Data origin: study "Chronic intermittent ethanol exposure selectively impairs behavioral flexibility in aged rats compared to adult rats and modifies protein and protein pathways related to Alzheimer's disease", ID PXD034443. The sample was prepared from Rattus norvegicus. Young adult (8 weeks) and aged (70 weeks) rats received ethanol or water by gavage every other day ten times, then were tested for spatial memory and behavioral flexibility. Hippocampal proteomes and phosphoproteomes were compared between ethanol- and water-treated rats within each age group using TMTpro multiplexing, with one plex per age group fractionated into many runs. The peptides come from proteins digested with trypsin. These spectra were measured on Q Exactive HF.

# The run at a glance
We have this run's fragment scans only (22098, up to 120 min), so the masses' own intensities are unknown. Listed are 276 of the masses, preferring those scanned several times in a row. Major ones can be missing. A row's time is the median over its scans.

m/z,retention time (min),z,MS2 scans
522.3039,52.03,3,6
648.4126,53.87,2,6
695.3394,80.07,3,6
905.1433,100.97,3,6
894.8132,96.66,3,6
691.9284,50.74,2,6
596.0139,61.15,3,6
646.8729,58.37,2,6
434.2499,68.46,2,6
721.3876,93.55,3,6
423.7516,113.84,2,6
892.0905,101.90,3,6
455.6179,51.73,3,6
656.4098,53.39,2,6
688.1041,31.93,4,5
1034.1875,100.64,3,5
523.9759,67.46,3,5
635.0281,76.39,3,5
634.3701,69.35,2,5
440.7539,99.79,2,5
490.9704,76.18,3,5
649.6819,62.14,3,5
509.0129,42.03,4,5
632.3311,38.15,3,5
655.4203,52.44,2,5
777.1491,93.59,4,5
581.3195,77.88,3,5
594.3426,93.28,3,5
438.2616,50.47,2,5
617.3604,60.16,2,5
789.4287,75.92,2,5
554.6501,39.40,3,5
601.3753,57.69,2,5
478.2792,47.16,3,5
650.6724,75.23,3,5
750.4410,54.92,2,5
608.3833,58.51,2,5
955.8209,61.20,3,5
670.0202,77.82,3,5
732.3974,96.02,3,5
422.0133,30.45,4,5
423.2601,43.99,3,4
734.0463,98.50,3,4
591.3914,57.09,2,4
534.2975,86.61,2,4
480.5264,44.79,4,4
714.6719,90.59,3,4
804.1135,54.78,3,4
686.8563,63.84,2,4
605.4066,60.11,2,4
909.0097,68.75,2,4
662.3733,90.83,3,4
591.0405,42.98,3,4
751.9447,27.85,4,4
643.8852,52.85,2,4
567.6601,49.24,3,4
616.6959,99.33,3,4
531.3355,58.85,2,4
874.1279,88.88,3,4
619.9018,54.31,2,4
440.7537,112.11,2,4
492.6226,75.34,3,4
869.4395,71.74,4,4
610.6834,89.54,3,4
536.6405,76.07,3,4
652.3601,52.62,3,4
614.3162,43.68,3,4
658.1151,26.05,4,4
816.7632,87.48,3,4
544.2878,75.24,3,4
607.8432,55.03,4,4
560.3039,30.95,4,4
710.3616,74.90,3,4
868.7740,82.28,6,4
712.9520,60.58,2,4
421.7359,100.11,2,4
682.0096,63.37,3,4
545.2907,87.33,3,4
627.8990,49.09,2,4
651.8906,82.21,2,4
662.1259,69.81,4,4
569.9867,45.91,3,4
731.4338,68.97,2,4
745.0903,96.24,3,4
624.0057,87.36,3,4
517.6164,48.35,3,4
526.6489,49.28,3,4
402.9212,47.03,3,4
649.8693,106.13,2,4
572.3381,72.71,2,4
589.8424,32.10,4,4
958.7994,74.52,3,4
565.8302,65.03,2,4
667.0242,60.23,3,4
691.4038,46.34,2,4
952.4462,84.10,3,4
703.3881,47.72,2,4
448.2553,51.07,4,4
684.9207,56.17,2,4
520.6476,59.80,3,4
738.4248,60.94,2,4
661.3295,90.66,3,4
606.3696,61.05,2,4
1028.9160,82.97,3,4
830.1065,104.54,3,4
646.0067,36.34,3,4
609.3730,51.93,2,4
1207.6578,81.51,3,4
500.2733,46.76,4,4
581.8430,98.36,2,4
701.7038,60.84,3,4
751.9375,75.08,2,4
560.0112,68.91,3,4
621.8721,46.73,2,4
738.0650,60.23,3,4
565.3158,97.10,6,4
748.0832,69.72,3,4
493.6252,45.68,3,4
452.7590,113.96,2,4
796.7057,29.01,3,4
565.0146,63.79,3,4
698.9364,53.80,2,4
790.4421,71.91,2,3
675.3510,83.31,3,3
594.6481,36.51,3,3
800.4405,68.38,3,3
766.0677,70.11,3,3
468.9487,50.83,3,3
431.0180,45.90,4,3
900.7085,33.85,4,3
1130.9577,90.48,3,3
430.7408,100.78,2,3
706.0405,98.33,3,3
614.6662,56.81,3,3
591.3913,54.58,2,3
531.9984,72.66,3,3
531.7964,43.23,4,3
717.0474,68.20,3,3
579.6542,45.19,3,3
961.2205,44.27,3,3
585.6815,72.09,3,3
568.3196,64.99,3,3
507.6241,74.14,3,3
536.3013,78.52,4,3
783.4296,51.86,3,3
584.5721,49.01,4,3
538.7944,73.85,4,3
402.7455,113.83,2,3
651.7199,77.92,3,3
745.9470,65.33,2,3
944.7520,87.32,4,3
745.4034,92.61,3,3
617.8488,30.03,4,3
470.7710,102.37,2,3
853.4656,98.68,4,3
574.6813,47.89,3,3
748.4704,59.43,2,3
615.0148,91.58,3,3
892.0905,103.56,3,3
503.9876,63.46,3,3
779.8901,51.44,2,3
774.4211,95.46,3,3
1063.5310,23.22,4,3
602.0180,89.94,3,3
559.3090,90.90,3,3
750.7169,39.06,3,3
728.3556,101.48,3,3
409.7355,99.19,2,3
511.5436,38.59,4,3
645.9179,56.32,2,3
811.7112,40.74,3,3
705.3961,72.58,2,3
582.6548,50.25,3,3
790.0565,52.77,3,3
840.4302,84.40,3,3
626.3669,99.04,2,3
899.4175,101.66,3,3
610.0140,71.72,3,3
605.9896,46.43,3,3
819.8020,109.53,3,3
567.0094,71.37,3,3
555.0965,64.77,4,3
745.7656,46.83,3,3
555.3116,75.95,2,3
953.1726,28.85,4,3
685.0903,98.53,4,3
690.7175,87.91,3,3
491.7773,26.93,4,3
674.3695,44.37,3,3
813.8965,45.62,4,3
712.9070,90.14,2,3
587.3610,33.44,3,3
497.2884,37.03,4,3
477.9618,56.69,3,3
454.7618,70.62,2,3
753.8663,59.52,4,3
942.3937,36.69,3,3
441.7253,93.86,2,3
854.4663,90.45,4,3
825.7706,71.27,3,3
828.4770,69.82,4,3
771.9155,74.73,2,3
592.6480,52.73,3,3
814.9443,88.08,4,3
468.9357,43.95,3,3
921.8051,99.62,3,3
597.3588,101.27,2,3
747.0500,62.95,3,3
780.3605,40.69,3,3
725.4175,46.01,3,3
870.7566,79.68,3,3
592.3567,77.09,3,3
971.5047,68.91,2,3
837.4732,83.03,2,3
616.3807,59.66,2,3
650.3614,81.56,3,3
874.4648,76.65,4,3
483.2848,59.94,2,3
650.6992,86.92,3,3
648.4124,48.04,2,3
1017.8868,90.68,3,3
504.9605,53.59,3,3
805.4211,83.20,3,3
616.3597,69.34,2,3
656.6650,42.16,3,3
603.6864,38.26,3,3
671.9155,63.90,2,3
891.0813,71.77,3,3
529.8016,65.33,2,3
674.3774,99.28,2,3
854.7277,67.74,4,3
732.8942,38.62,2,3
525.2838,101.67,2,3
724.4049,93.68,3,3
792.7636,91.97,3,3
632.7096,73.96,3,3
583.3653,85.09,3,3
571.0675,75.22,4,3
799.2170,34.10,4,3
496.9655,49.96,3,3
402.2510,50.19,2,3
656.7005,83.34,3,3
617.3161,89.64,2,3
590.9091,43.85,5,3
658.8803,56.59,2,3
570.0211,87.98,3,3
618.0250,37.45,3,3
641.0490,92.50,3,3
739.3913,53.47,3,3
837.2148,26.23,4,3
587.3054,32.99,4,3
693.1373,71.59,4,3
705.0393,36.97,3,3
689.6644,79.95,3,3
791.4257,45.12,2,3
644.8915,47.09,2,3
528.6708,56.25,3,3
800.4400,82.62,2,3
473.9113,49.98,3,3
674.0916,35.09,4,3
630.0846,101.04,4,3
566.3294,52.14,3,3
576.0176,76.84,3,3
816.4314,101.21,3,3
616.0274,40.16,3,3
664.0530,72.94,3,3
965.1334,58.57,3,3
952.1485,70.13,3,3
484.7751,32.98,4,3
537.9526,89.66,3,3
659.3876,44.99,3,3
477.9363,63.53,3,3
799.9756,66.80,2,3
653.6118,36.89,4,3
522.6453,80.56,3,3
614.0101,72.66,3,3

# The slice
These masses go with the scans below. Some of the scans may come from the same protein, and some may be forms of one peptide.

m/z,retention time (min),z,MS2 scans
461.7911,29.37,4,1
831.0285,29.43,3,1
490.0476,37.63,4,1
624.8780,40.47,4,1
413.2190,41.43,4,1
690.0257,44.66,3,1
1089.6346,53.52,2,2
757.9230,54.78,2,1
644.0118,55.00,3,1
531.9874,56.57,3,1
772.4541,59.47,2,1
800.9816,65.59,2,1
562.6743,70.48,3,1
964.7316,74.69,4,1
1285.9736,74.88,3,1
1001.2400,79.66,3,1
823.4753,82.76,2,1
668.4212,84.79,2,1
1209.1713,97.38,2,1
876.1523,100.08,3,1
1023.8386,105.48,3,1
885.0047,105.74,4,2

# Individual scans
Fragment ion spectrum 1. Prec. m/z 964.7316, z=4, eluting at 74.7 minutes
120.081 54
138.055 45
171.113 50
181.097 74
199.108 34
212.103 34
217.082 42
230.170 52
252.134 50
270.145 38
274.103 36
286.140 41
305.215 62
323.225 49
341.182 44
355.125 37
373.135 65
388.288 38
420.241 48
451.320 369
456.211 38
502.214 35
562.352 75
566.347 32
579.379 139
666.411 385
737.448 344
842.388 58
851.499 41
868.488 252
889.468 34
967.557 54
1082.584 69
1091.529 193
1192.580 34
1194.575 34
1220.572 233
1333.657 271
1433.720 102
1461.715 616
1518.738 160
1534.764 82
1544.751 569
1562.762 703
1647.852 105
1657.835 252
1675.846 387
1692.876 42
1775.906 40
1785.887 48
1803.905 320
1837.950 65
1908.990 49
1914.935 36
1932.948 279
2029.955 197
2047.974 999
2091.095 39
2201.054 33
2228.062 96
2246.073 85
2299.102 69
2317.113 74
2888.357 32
Hits:
#1 [TMTpro]-DRPSESDELQTIQEDPTAASEGLDVMASQK[TMTpro] (prob. 99%)
Matched peaks: 2047.974 b15+, 1562.762 b11+, 1461.715 b10+, 1544.751 b11-H2O+, 1675.846 b12+, 666.411 y3+, 451.320 y1+, 737.448 y4+, 1803.905 b13+, 1932.948 b14+, 1333.657 b9+, 1657.835 b12-H2O+, 868.488 y5+, 1220.572 b8+, 2029.955 b15-H2O+, 1091.529 b7+, 579.379 y2+, 1647.852 a12+, 1433.720 a10+, 2228.062 b17-H2O+, 2246.073 b17+, 1534.764 a11+, 562.352 y2-NH3+, 2317.113 b18+, 181.097 int PT-H2O, 1082.584 y7+, 2299.102 b18-H2O+, 373.135 int QED, 305.215 intact tag, 967.557 y6+, 252.134 int PTA-H2O, 171.113 int GL, 420.241 b1+, 1785.887 b13-H2O+, 341.182 int PTAA, 217.082 int SE, 286.140 int GLD, 1775.906 a13+, 270.145 int PTA, 355.125 int QED-H2O, 274.103 int SEG, 1914.935 b14-H2O+, 889.468 b5+, 1194.575 b19++, 1192.580 a8+, 199.108 int PT

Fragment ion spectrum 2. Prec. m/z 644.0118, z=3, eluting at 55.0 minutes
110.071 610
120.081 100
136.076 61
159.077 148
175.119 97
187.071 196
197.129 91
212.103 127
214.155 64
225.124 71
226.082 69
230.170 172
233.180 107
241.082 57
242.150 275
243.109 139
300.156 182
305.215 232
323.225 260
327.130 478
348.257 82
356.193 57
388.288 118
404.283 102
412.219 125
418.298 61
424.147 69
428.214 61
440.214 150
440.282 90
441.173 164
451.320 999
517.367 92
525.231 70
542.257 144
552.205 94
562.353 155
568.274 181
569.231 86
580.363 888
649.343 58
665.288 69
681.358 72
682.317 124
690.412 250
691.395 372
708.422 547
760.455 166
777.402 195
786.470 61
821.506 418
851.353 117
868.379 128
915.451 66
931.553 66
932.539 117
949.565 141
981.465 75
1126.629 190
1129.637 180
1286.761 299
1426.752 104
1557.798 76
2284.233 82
Hits:
#1 DAIQNPNDIQLQEK[TMTpro] (prob. 99%)
Matched peaks: 451.320 y1+, 580.363 y2+, 708.422 y3+, 327.130 int PND, 821.506 y4+, 691.395 y3-NH3+, 242.150 int IQ, 690.412 y3-H2O+, 305.215 intact tag, 187.071 b2+, 300.156 b3+, 568.274 int PNDIQ, 441.173 int NPND, 562.353 y2-H2O+, 440.214 int PNDI, 159.077 a2+, 542.257 b5+, 949.565 y5+, 243.109 int QN, 868.379 b8+, 212.103 int NP, 851.353 b8-NH3+, 932.539 y5-NH3+, 981.465 b9+, 681.358 int PNDIQL, 525.231 b5-NH3+, 931.553 y5-H2O+, 214.155 int IQ-CO, 428.214 b4+, 356.193 int IQN

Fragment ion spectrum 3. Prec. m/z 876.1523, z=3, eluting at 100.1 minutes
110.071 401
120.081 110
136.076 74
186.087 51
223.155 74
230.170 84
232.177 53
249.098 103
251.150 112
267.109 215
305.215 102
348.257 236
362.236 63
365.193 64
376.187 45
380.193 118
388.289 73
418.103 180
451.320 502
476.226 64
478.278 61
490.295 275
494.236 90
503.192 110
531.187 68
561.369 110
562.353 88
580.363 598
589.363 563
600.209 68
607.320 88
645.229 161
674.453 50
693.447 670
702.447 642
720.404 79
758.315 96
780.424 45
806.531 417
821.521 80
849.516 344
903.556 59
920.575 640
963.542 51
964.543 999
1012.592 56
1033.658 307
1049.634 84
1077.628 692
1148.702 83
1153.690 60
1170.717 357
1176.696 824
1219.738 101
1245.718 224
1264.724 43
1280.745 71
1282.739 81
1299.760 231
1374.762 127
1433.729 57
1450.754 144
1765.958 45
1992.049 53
Hits:
#1 [TMTpro]-GQVLFDLVC[Trioxidation]EHLNLLEK[TMTpro] (prob. 90%)
Matched peaks: 964.543 b6+, 1176.696 b8+, 1077.628 b7+, 693.447 y3+, 702.447 b4+, 920.575 y5+, 580.363 y2+, 589.363 b3+, 451.320 y1+, 806.531 y4+, 110.071 imm(H), 1170.717 y7+, 849.516 b5+, 1033.658 y6+, 490.295 b2+, 1299.760 y8+, 267.109 int EH, 418.103 int C[Trioxidation]EH, 1450.754 y9+, 380.193 int EHL, 251.150 int HL, 120.081 imm(F), 561.369 a3+, 249.098 int EH-H2O, 305.215 intact tag, 494.236 int EHLN, 562.353 y2-H2O+, 1049.634 a7+, 1148.702 a8+, 1282.739 y8-NH3+, 821.521 a5+, 223.155 int HL-CO, 531.187 int C[Trioxidation]EHL, 365.193 int HLN, 362.236 b1+, 478.278 int HLNL, 1153.690 y7-NH3+, 903.556 y5-NH3+, 1433.729 y9-NH3+, 674.453 a4+, 376.187 int LFD

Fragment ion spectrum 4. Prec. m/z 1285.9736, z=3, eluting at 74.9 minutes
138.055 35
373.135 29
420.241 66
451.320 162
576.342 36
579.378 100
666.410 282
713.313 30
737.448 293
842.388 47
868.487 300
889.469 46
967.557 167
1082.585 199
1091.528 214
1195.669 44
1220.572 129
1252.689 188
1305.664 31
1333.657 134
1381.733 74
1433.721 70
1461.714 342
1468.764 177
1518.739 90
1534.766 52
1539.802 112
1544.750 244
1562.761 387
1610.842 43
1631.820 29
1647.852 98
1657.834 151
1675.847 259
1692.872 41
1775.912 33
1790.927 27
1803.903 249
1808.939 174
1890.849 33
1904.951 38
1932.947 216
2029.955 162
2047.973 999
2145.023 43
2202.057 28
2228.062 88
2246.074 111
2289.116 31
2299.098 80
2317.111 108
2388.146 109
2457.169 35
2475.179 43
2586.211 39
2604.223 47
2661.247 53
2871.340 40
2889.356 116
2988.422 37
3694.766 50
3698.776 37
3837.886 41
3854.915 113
The same neutral mass as scan 1, in a different charge state and at about the same time. Shared peaks include scan 1's b18+, y1+, y2+, y3+, y4+, y5+, y6+ and y7+.
Hits:
#1 [TMTpro]-DRPSESDELQTIQEDPTAASEGLDVMASQK[TMTpro] (prob. 99%)
Matched peaks: 2047.973 b15+, 1562.761 b11+, 1461.714 b10+, 868.487 y5+, 737.448 y4+, 666.410 y3+, 1675.847 b12+, 1803.903 b13+, 1544.750 b11-H2O+, 1932.947 b14+, 1091.528 b7+, 1082.585 y7+, 1252.689 y9+, 1468.764 y11+, 1808.939 y15+, 967.557 y6+, 451.320 y1+, 2029.955 b15-H2O+, 1657.834 b12-H2O+, 1333.657 b9+, 1220.572 b8+, 2889.356 b24+, 1539.802 y12+, 2246.074 b17+, 2388.146 b19+, 2317.111 b18+, 579.378 y2+, 1647.852 a12+, 2228.062 b17-H2O+, 2299.098 b18-H2O+, 1381.733 y10+, 1433.721 a10+, 420.241 b1+, 2661.247 b22+, 1534.766 a11+, 2604.223 b21+, 889.469 b5+, 1195.669 y8+, 1610.842 y13+, 2145.023 b16+, 2475.179 b20+, 2871.340 b24-H2O+, 2586.211 b21-H2O+, 1904.951 a14+, 2988.422 b25+, 576.342 b2+, 2457.169 b20-H2O+, 1775.912 a13+, 2289.116 a18+, 1305.664 a9+, 373.135 int QED, 1790.927 y15-H2O+

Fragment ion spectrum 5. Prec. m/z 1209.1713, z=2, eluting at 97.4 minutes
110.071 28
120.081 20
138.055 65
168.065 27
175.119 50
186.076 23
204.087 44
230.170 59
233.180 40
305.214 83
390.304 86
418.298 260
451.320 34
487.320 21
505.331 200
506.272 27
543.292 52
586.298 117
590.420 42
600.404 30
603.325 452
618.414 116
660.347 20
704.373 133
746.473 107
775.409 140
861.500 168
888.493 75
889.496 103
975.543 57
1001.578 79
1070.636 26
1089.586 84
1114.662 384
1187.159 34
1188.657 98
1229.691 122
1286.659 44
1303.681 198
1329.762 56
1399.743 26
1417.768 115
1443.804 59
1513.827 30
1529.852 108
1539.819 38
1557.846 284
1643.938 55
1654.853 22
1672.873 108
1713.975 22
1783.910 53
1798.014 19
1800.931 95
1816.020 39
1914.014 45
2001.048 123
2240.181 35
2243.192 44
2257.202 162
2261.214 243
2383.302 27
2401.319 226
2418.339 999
Hits:
#1 [TMTpro]-LSIQDNNVDLILATPPFSR (prob. 99%)
Matched peaks: 603.325 y5+, 1114.662 y10+, 418.298 b1+, 505.331 b2+, 1303.681 b9+, 861.500 b5+, 775.409 y7+, 704.373 y6+, 1229.691 y11+, 586.298 y5-NH3+, 618.414 b3+, 1529.852 b11+, 746.473 b4+, 1188.657 b8+, 390.304 a1+, 1089.586 b7+, 305.214 intact tag, 1001.578 y9+, 888.493 y8+, 975.543 b6+, 175.119 y1+, 1286.659 b9-NH3+, 590.420 a3+, 1539.819 y14-NH3+, 600.404 b3-H2O+, 506.272 y4+, 1399.743 b10-NH3+, 1654.853 y15-NH3+, 1713.975 b13+, 487.320 b2-H2O+, 120.081 imm(F)

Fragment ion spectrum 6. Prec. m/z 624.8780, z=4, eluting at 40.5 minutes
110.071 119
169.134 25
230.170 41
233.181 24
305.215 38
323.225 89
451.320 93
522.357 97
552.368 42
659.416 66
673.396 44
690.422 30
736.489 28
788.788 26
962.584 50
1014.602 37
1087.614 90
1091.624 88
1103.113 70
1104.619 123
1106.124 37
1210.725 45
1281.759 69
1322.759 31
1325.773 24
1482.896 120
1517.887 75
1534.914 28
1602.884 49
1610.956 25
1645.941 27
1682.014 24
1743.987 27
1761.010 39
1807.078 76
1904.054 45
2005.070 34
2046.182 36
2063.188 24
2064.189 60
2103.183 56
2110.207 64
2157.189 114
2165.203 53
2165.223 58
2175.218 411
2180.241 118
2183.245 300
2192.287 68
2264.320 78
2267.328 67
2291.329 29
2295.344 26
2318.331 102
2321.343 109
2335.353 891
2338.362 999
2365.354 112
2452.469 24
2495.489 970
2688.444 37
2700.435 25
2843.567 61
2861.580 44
Hits:
#1 [TMTpro]-QTRPVQPVAPRPEALTK[TMTpro] (prob. 90%)
Matched peaks: 1482.896 y11+, 451.320 y1+, 1807.078 y14+, 1517.887 b11-NH3+, 1281.759 b9+, 962.584 y6+, 1210.725 b8+, 673.396 b3-NH3+, 552.368 y2+, 1761.010 b13+, 305.215 intact tag, 1014.602 b6+, 2046.182 b16+, 690.422 b3+, 1534.914 b11+, 736.489 y4+, 1743.987 b13-NH3+, 1610.956 y12+

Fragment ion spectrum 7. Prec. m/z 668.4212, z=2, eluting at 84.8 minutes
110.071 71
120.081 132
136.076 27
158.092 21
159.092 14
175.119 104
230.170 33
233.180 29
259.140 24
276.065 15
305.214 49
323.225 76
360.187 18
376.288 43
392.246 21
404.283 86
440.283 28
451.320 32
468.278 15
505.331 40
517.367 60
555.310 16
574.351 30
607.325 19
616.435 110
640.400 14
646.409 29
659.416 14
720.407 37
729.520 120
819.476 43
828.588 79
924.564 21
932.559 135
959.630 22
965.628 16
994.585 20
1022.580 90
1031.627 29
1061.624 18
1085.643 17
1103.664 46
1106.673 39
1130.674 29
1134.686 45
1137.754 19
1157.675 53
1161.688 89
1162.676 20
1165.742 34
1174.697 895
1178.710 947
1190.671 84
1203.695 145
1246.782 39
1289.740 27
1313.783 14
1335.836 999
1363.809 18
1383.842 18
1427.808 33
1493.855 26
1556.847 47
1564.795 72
Hits:
#1 [TMTpro]-VLVIVMTTR (prob. 99%)
Matched peaks: 1335.836 parent+, 932.559 y8+, 729.520 b4+, 616.435 b3+, 175.119 y1+, 404.283 b1+, 828.588 b5+, 517.367 b2+, 305.214 intact tag, 376.288 a1+, 819.476 y7+, 720.407 y6+, 259.140 y2-NH3+, 959.630 b6+, 158.092 y1-NH3+, 607.325 y5+, 360.187 y3-NH3+, 659.416 parent-H2O++

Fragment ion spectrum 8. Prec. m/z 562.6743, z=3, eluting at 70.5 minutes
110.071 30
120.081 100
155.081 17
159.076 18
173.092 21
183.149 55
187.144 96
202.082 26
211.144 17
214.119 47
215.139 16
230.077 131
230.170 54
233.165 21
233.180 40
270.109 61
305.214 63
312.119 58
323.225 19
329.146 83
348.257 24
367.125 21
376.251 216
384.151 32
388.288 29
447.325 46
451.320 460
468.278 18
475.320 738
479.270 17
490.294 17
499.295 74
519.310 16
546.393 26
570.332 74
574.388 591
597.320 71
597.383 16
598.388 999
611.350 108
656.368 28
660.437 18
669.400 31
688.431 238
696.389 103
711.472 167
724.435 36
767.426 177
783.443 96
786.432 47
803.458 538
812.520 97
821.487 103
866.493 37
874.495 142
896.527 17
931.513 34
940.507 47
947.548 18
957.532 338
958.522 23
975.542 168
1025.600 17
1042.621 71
Hits:
#1 [TMTpro]-AVVNDATIFK[TMTpro] (prob. 99%)
Matched peaks: 598.388 y2+, 475.320 b2+, 574.388 b3+, 803.458 b5+, 451.320 y1+, 957.532 b7-H2O+, 688.431 b4+, 376.251 b1+, 975.542 b7+, 711.472 y3+, 874.495 b6+, 230.077 int ND, 120.081 imm(F), 812.520 y4+, 187.144 int TI-CO, 329.146 int VND, 305.214 intact tag, 786.432 b5-NH3+, 214.119 int VN, 447.325 a2+, 202.082 int ND-CO, 546.393 a3+, 348.257 a1+, 958.522 b7-NH3+, 173.092 int AT, 947.548 a7+, 660.437 a4+, 155.081 int AT-H2O, 215.139 int TI

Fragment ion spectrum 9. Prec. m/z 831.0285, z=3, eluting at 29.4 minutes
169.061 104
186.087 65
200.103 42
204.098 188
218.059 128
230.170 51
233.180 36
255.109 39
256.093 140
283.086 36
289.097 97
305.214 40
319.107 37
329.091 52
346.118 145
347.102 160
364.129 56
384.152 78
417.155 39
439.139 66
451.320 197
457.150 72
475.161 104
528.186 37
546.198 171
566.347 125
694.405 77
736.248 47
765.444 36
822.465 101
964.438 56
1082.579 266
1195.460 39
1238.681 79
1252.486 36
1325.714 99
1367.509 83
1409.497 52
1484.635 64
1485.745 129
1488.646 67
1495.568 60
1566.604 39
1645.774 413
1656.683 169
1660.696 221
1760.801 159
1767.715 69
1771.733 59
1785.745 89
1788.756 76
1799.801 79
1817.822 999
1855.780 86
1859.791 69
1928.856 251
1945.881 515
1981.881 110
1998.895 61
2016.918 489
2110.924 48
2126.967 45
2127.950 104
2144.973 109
Hits:
#1 [Acetyl]-SGC[Carbamidomethyl]QAQGDC[Carbamidomethyl]C[Carbamidomethyl]SRPYGAQDK[TMTpro] (prob. 99%)
Matched peaks: 1817.822 y13+, 1945.881 y14+, 2016.918 y15+, 1645.774 y11+, 1082.579 y7+, 1928.856 y14-NH3+, 451.320 y1+, 546.198 b5+, 347.102 b3+, 1760.801 y12+, 346.118 int GC[Carbamidomethyl]Q, 1485.745 y10+, 218.059 int GC[Carbamidomethyl], 566.347 y2+, 2144.973 y16+, 169.061 b2-H2O+, 2127.950 y16-NH3+, 475.161 b4+, 822.465 y5+, 1325.714 y9+, 289.097 int C[Carbamidomethyl]Q, 1799.801 y13-H2O+, 1238.681 y8+, 694.405 y3+, 457.150 b4-H2O+, 186.087 int QG, 1998.895 y15-H2O+, 964.438 y14-H2O++, 1409.497 b12+, 329.091 b3-H2O+, 2126.967 y16-H2O+, 200.103 int QA, 305.214 intact tag, 417.155 int GC[Carbamidomethyl]QA, 528.186 b5-H2O+, 319.107 a3+, 765.444 y4+

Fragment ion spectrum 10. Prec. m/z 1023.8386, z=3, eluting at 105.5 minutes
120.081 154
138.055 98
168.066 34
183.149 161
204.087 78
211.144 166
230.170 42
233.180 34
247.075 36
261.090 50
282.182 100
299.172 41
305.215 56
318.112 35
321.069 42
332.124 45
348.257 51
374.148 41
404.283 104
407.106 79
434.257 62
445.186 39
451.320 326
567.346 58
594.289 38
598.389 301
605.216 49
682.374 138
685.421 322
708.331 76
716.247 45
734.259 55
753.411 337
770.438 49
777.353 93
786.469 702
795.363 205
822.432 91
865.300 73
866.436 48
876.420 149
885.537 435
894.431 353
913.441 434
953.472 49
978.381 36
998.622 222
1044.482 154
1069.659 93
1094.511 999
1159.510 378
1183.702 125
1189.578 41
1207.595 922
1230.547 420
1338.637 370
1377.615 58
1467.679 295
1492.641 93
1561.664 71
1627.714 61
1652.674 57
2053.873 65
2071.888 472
Hits:
#1 [TMTpro]-EC[Carbamidomethyl]NSVEALMEC[Carbamidomethyl]C[Carbamidomethyl]VNALVTSFK[TMTpro] (prob. 99%)
Matched peaks: 1094.511 b7+, 1207.595 b8+, 786.469 y4+, 2071.888 b15+, 885.537 y5+, 1338.637 b9+, 894.431 b5+, 451.320 y1+, 685.421 y3+, 598.389 y2+, 1467.679 b10+, 998.622 y6+, 795.363 b4+, 120.081 imm(F), 876.420 b5-H2O+, 1183.702 y8+, 1069.659 y7+, 777.353 b4-H2O+, 708.331 b3+, 2053.873 b15-H2O+, 434.257 b1+, 1627.714 b11+, 305.215 intact tag, 261.090 int ME, 866.436 y12++, 321.069 int C[Carbamidomethyl]C[Carbamidomethyl], 299.172 int NAL, 1189.578 b8-H2O+, 374.148 int C[Carbamidomethyl]VN, 445.186 int C[Carbamidomethyl]VNA, 594.289 b2+

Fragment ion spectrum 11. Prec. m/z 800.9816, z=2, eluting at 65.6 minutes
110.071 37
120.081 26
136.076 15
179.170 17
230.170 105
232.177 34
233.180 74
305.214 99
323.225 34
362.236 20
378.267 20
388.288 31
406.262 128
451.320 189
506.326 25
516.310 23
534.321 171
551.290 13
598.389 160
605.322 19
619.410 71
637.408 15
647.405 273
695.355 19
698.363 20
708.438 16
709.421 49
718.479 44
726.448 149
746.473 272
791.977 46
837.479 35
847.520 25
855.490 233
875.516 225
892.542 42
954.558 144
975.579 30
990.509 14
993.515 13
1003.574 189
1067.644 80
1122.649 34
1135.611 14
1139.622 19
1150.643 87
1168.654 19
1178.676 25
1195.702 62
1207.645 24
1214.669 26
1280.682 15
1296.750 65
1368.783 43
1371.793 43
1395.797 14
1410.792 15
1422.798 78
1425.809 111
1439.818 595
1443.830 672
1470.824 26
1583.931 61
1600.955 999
Hits:
#1 [TMTpro]-TQLVEQFK[TMTpro] (prob. 99%)
Matched peaks: 1600.955 parent+, 647.405 b3+, 746.473 b4+, 855.490 y4+, 875.516 b5+, 1003.574 b6+, 451.320 y1+, 534.321 b2+, 598.389 y2+, 726.448 y3+, 954.558 y5+, 406.262 b1+, 305.214 intact tag, 1150.643 b7+, 1067.644 y6+, 619.410 a3+, 1195.702 y7+, 709.421 y3-NH3+, 791.977 parent-H2O++, 718.479 a4+, 837.479 y4-H2O+, 1122.649 a7+, 975.579 a6+, 120.081 imm(F), 1178.676 y7-NH3+, 847.520 a5+, 506.326 a2+, 516.310 b2-H2O+, 378.267 a1+, 708.438 y3-H2O+

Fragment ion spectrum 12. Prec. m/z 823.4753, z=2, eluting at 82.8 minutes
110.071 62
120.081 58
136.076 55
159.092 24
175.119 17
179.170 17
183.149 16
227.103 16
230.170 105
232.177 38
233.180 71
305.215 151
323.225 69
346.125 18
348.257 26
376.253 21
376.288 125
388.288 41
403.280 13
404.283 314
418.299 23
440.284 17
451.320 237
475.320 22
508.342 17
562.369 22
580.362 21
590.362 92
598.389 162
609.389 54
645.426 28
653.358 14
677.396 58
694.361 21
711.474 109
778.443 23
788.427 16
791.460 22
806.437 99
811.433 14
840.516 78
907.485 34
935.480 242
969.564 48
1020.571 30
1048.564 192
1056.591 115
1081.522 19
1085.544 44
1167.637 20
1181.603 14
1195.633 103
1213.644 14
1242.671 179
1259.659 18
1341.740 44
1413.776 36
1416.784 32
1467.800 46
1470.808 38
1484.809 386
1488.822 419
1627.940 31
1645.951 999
Hits:
#1 [TMTpro]-VWSEELFK[TMTpro] (prob. 99%)
Matched peaks: 1645.951 parent+, 404.283 b1+, 935.480 b5+, 451.320 y1+, 1048.564 b6+, 1242.671 y7+, 598.389 y2+, 305.215 intact tag, 376.288 a1+, 1056.591 y6+, 711.474 y3+, 1195.633 b7+, 806.437 b4+, 590.362 b2+, 840.516 y4+, 677.396 b3+, 120.081 imm(F), 969.564 y5+, 907.485 a5+, 1020.571 a6+, 159.092 imm(W), 778.443 a4+, 562.369 a2+, 1167.637 a7+, 346.125 int SEE, 788.427 b4-H2O+

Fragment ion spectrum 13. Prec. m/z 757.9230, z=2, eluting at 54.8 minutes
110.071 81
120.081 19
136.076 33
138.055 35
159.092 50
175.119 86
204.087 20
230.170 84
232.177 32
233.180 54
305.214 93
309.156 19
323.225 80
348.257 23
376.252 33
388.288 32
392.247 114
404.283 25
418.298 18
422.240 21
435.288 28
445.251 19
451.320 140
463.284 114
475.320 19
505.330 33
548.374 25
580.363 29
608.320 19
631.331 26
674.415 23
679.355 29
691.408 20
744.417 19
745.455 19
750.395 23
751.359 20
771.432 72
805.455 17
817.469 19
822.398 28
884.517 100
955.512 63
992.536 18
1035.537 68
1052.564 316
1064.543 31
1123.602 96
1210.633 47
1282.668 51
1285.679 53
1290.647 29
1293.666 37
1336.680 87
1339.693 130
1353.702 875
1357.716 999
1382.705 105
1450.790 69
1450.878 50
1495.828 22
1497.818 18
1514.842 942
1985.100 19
Hits:
#1 [TMTpro]-SAPPNLWAAQR (prob. 99%)
Matched peaks: 1514.842 parent+, 1052.564 y9+, 392.247 b1+, 463.284 b2+, 884.517 b6+, 1123.602 y10+, 305.214 intact tag, 175.119 y1+, 771.432 b5+, 1035.537 y9-NH3+, 955.512 y8+, 159.092 imm(W), 435.288 a2+, 631.331 y5+, 744.417 y6+, 445.251 y4+

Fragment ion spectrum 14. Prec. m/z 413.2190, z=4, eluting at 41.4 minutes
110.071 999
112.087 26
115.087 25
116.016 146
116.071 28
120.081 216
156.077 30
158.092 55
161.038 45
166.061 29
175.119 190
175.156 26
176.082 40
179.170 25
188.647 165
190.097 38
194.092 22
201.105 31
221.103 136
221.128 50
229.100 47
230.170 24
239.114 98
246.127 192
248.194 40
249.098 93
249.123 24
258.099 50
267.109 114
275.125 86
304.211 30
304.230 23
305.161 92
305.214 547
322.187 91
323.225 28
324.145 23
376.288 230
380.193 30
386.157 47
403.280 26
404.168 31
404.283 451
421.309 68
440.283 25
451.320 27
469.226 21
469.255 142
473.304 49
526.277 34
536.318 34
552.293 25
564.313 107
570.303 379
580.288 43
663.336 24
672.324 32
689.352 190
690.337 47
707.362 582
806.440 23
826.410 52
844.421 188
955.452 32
Hits:
#1 [TMTpro]-VC[Carbamidomethyl]IEHHTFFR (prob. 99%)
Matched peaks: 110.071 imm(H), 707.362 y5+, 305.214 intact tag, 404.283 b1+, 570.303 y4+, 376.288 a1+, 120.081 imm(F), 689.352 y5-H2O+, 175.119 y1+, 844.421 y6+, 469.255 y3+, 221.103 int HT-H2O, 267.109 int EH, 564.313 b2+, 239.114 int HT, 249.098 int EH-H2O, 305.161 y2-NH3+, 322.187 y2+, 275.125 int HH, 158.092 y1-NH3+, 826.410 y6-H2O+, 221.128 int TF-CO, 386.157 int EHH-H2O, 690.337 y5-NH3+, 536.318 a2+, 955.452 y7-H2O+, 404.168 int EHH, 380.193 int IEH, 112.087 imm(R-NH3), 552.293 y4-H2O+, 249.123 int TF, 806.440 b4+

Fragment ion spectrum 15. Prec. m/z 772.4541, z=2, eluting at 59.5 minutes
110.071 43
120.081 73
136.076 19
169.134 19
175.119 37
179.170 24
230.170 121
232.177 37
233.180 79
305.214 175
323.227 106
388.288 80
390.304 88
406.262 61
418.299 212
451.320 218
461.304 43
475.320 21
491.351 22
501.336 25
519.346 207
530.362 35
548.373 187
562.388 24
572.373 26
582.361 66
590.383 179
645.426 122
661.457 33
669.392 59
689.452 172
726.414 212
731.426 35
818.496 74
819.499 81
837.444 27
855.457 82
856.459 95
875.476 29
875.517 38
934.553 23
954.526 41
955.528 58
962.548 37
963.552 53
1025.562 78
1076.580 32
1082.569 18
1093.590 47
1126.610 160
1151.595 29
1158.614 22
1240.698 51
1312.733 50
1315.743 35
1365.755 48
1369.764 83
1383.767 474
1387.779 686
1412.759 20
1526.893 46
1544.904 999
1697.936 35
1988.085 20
Hits:
#1 [TMTpro]-LTAVEGSMK[TMTpro] (prob. 99%)
Matched peaks: 451.320 y1+, 418.299 b1+, 726.414 y4+, 519.346 b2+, 590.383 b3+, 305.214 intact tag, 689.452 b4+, 1126.610 y8+, 390.304 a1+, 855.457 y5+, 1025.562 y7+, 818.496 b5+, 582.361 y2+, 669.392 y3+, 1093.590 b8+, 954.526 y6+, 875.517 b6+, 962.548 b7+, 661.457 a4+, 837.444 y5-H2O+, 572.373 b3-H2O+, 501.336 b2-H2O+, 562.388 a3+, 934.553 a7+, 491.351 a2+

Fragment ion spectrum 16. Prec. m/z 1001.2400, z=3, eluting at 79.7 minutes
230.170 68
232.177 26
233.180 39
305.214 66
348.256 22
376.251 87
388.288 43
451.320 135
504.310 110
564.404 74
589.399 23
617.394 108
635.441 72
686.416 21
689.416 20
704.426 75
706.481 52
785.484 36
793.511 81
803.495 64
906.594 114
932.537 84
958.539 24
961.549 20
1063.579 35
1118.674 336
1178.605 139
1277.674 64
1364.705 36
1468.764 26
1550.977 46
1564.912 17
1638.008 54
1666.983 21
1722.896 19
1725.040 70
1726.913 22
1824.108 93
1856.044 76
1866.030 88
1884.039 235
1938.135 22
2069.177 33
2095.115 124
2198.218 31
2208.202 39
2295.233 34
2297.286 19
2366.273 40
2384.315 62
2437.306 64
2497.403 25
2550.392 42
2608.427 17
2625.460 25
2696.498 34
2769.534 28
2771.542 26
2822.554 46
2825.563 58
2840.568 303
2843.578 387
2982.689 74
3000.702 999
Hits:
#1 [TMTpro]-AQISVEMDVSSK[TMTpro]PDLSAALK[TMTpro] (prob. 99%)
Matched peaks: 1118.674 y8+, 1884.039 b12+, 1178.605 b8+, 451.320 y1+, 906.594 y6+, 504.310 b2+, 617.394 b3+, 1824.108 y12+, 1866.030 b12-H2O+, 376.251 b1+, 932.537 b6+, 793.511 y5+, 1856.044 a12+, 704.426 b4+, 564.404 y2+, 635.441 y3+, 1725.040 y11+, 305.214 intact tag, 803.495 b5+, 1277.674 b9+, 1638.008 y10+, 706.481 y4+, 1550.977 y9+, 785.484 b5-H2O+, 1364.705 b10+, 1063.579 b7+, 589.399 a3+, 348.256 a1+, 686.416 b4-H2O+, 961.549 y13-NH3++

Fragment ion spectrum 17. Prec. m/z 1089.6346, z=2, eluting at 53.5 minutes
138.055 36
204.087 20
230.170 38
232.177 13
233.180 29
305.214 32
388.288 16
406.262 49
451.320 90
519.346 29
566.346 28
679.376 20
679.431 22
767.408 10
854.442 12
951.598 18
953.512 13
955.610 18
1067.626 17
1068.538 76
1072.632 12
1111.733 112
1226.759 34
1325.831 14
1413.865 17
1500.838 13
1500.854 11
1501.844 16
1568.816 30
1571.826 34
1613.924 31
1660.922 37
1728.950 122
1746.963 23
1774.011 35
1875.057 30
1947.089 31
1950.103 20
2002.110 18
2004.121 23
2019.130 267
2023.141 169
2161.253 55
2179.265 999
Hits:
#1 [TMTpro]-TIC[Carbamidomethyl]SSVDK[TMTpro]LDK[TMTpro] (prob. 90%)
Matched peaks: 1111.733 y4+, 451.320 y1+, 406.262 b1+, 1226.759 y5+, 305.214 intact tag, 519.346 b2+, 566.346 y2+, 679.431 y3+, 679.376 b3+, 1325.831 y6+

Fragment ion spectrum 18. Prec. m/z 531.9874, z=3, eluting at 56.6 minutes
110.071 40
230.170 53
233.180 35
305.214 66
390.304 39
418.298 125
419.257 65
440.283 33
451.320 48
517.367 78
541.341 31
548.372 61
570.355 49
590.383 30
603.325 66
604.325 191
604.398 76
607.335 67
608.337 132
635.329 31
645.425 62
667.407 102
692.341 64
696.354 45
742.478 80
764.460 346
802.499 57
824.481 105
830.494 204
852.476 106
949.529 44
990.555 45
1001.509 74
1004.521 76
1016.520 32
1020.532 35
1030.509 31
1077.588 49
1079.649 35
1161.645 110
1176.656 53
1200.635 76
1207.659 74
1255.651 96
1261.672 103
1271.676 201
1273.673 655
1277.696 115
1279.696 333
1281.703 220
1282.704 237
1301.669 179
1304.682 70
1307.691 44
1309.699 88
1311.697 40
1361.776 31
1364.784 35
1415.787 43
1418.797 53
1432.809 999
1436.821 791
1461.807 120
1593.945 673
Hits:
#1 [TMTpro]-LVSPEPPPK[TMTpro] and a sodium ion in place of a proton (+21.982 Da), position not fixed by the fragments (prob. 40%)
Matched peaks: 1593.945 parent+, 418.298 b1+, 852.476 b5+, 824.481 a5+, 742.478 y4+, 517.367 b2+, 604.398 b3+, 305.214 intact tag, 645.425 y3+, 548.372 y2+, 1176.656 y8+, 1077.588 y7+, 451.320 y1+, 990.555 y6+, 949.529 b6+, 390.304 a1+

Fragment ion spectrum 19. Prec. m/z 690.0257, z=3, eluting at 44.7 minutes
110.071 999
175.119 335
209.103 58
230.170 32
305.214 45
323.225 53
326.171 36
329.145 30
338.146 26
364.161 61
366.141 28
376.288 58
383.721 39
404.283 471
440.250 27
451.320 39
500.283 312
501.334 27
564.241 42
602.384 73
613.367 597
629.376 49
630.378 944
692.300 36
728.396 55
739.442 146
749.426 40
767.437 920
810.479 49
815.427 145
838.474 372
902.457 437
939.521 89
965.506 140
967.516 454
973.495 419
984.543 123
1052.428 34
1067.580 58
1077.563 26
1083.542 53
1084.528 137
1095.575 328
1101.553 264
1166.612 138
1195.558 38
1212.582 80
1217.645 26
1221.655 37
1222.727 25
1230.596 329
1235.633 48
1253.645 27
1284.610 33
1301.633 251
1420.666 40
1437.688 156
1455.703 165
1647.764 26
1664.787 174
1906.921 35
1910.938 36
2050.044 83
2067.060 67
Hits:
#1 [TMTpro]-VPEHAEQASSDIPLDR (prob. 99%)
Matched peaks: 110.071 imm(H), 630.378 b3+, 767.437 b4+, 613.367 y5+, 404.283 b1+, 967.516 b6+, 902.457 y8+, 973.495 y9+, 838.474 b5+, 175.119 y1+, 1230.596 y11+, 1095.575 b7+, 500.283 y4+, 1101.553 y10+, 1301.633 y12+, 1664.787 y15+, 1455.703 b11+, 1437.688 b11-H2O+, 739.442 a4+, 815.427 y7+, 1166.612 b8+, 1084.528 y10-NH3+, 939.521 a6+, 1212.582 y11-H2O+, 602.384 a3+, 364.161 int PEH, 1067.580 a7+, 376.288 a1+, 209.103 int HA, 728.396 y6+, 1083.542 y10-H2O+, 810.479 a5+, 1235.633 b9-H2O+, 305.214 intact tag, 564.241 int PEHAE, 749.426 b4-H2O+, 326.171 int DIP, 692.300 int PEHAEQ, 1284.610 y12-NH3+, 329.145 int AEQ, 501.334 b2+, 1253.645 b9+, 1647.764 y15-NH3+, 338.146 int EHA, 1077.563 b7-H2O+

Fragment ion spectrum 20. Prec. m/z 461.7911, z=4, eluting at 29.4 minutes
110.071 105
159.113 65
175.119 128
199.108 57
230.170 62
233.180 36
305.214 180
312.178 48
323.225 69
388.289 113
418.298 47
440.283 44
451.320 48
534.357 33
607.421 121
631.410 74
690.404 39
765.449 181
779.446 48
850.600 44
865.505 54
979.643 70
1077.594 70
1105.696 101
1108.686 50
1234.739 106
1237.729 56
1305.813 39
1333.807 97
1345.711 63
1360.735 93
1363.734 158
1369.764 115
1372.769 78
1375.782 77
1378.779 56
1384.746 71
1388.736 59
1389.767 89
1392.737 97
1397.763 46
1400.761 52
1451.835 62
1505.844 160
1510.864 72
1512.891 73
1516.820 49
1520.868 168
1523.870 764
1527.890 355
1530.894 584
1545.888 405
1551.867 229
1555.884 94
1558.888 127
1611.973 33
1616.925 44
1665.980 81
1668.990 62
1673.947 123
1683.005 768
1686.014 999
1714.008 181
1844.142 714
Hits:
#1 [TMTpro]-LK[TMTpro]EEEK[TMTpro]R (prob. 90%)
Matched peaks: 1844.142 parent+, 305.214 intact tag, 175.119 y1+, 607.421 y2+, 979.643 b3+, 1237.729 b5+, 865.505 y4+, 1108.686 b4+, 418.298 b1+, 850.600 b2+

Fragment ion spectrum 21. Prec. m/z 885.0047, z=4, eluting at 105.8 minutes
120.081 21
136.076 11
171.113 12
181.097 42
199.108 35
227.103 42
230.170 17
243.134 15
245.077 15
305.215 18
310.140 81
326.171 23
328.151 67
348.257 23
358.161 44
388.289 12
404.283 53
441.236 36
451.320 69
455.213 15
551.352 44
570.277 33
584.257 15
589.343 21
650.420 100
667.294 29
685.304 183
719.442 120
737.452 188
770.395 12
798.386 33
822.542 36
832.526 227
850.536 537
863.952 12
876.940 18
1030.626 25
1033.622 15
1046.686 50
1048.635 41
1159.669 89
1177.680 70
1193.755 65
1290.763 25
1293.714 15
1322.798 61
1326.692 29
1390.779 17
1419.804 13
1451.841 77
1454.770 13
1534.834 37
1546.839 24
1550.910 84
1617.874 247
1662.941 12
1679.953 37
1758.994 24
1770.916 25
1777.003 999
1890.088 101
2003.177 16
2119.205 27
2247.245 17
Hits:
#1 [TMTpro]-VFVSLPTELEDLIPEVEEFYK[TMTpro]K[TMTpro] (prob. 99%)
Matched peaks: 1777.003 y9+, 850.536 b5+, 832.526 b5-H2O+, 737.452 b4+, 685.304 int PTELED, 719.442 b4-H2O+, 1890.088 y10+, 650.420 b3+, 1159.669 b8-H2O+, 1550.910 y7+, 310.140 int PTE-H2O, 1451.841 y6+, 1177.680 b8+, 451.320 y1+, 328.151 int PTE, 1193.755 y4+, 1322.798 y5+, 404.283 b1+, 1046.686 y3+, 358.161 int LED, 551.352 b2+, 181.097 int PT-H2O, 227.103 int PE, 1048.635 b7+, 1679.953 y8+, 1534.834 b11+, 822.542 a5+, 441.236 int LPTE, 199.108 int PT, 570.277 int PTELE, 1030.626 b7-H2O+, 1290.763 b9+, 1758.994 y9-H2O+, 326.171 int PEV, 120.081 imm(F), 305.215 intact tag, 2247.245 y13+, 2003.177 y11+, 243.134 int EL, 584.257 int PEVEE, 245.077 int ED, 455.213 int PEVE, 1419.804 b10+, 171.113 int PT-CO, 136.076 imm(Y)

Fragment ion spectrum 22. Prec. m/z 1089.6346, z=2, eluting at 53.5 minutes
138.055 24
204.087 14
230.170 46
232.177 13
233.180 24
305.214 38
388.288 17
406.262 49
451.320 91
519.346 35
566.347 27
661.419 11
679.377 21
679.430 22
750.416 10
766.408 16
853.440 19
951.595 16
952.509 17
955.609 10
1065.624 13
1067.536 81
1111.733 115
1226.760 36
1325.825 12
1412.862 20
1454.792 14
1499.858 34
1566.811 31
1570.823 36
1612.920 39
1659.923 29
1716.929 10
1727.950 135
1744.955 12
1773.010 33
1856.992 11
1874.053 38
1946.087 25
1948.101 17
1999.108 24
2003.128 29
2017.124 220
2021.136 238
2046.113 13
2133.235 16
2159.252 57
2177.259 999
The same precursor as scan 17 and at about the same time. Shared peaks include that scan's b2+, b3+, y1+, y2+, y3+, y4+, y5+ and y6+.
Hits:
#1 [TMTpro]-TIC[Carbamidomethyl]SSVDK[TMTpro]LDK[TMTpro] (prob. 99%)
Matched peaks: 1727.950 b10+, 1111.733 y4+, 451.320 y1+, 1067.536 b7+, 406.262 b1+, 1612.920 b9+, 305.214 intact tag, 1226.760 y5+, 519.346 b2+, 1773.010 y10+, 1659.923 y9+, 566.347 y2+, 679.430 y3+, 679.377 b3+, 1412.862 y7+, 853.440 b5+, 952.509 b6+, 766.408 b4+, 1325.825 y6+, 661.419 y3-H2O+, 750.416 b8++

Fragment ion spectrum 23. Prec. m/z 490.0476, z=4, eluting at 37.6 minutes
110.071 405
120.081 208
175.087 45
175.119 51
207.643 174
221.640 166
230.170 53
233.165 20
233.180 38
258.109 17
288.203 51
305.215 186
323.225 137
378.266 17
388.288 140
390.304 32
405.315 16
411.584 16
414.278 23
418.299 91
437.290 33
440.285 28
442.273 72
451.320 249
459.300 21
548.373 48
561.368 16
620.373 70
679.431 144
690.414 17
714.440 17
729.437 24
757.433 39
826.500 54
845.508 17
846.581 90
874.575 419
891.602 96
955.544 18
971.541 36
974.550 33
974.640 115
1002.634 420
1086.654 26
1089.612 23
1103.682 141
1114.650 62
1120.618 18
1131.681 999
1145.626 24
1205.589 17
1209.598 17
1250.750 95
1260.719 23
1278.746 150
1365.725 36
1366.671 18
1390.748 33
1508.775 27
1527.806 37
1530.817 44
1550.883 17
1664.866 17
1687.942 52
Hits:
#1 [TMTpro]-HK[TMTpro]QEFLDK[TMTpro] (prob. 99%)
Matched peaks: 1131.681 b4+, 1002.634 b3+, 874.575 b2+, 110.071 imm(H), 451.320 y1+, 120.081 imm(F), 305.215 intact tag, 221.640 b1++, 1278.746 b5+, 679.431 y3+, 1103.682 a4+, 974.640 a3+, 1250.750 a5+, 846.581 a2+, 442.273 b1+, 1114.650 b4-NH3+, 826.500 y4+, 414.278 a1+, 955.544 y5+, 690.414 int K[TMTpro]QE, 258.109 int QE, 561.368 int K[TMTpro]Q

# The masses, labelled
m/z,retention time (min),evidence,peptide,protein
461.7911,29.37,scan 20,[TMTpro]-LK[TMTpro]EEEK[TMTpro]R,Cul5 (or a close relative)
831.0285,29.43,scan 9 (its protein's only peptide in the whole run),[Acetyl]-SGC[Carbamidomethyl]QAQGDC[Carbamidomethyl]C[Carbamidomethyl]SRPYGAQDK[TMTpro],Apip (rests on one peptide)
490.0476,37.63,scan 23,[TMTpro]-HK[TMTpro]QEFLDK[TMTpro],Epb41l1
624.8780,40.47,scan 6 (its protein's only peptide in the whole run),[TMTpro]-QTRPVQPVAPRPEALTK[TMTpro],Mcf2l (rests on one peptide)
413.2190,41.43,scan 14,[TMTpro]-VC[Carbamidomethyl]IEHHTFFR,Epb41l1
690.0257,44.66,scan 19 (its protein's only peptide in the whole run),[TMTpro]-VPEHAEQASSDIPLDR,Mrpl58 (rests on one peptide)
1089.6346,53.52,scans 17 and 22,[TMTpro]-TIC[Carbamidomethyl]SSVDK[TMTpro]LDK[TMTpro],Hars1
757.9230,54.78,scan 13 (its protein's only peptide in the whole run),[TMTpro]-SAPPNLWAAQR,Bad (rests on one peptide)
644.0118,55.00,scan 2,DAIQNPNDIQLQEK[TMTpro],Cyria
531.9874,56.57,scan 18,"[TMTpro]-LVSPEPPPK[TMTpro] and a sodium ion in place of a proton (+21.982 Da), position not fixed by the fragments (only a guess)","Epb41l1, if the peptide is right"
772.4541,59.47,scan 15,[TMTpro]-LTAVEGSMK[TMTpro],Edc4
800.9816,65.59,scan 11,[TMTpro]-TQLVEQFK[TMTpro],Srgap3
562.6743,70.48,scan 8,[TMTpro]-AVVNDATIFK[TMTpro],Cul5
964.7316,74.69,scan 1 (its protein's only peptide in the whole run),[TMTpro]-DRPSESDELQTIQEDPTAASEGLDVMASQK[TMTpro],Mbp (rests on one peptide)
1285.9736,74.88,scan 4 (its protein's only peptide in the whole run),[TMTpro]-DRPSESDELQTIQEDPTAASEGLDVMASQK[TMTpro],Mbp (rests on one peptide)
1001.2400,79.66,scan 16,[TMTpro]-AQISVEMDVSSK[TMTpro]PDLSAALK[TMTpro],Nefl
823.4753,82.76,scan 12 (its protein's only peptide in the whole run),[TMTpro]-VWSEELFK[TMTpro],Plcb3 (rests on one peptide)
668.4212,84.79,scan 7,[TMTpro]-VLVIVMTTR,Ptpn9
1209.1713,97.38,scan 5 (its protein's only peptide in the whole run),[TMTpro]-LSIQDNNVDLILATPPFSR,Arid1b (rests on one peptide)
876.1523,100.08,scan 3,[TMTpro]-GQVLFDLVC[Trioxidation]EHLNLLEK[TMTpro],Epb41l1
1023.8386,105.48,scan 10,[TMTpro]-EC[Carbamidomethyl]NSVEALMEC[Carbamidomethyl]C[Carbamidomethyl]VNALVTSFK[TMTpro],Cul5
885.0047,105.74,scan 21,[TMTpro]-VFVSLPTELEDLIPEVEEFYK[TMTpro]K[TMTpro],Cul5

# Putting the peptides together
- Scans 3, 14 and 23: 3 peptides of Band 4.1-like protein 1 (Epb41l1, Q9WTP0). These scans cover residues 119-135, 366-375 and 492-499 of its 879 residues. Scan 18 may belong here too.
- Scans 8, 10, 20 and 21: 4 peptides of Cullin-5 (Cul5, Q9JJ31). These scans cover residues 238-244, 254-274, 375-384 and 543-564 of its 780 residues. 1 of the peptides could also come from a close relative.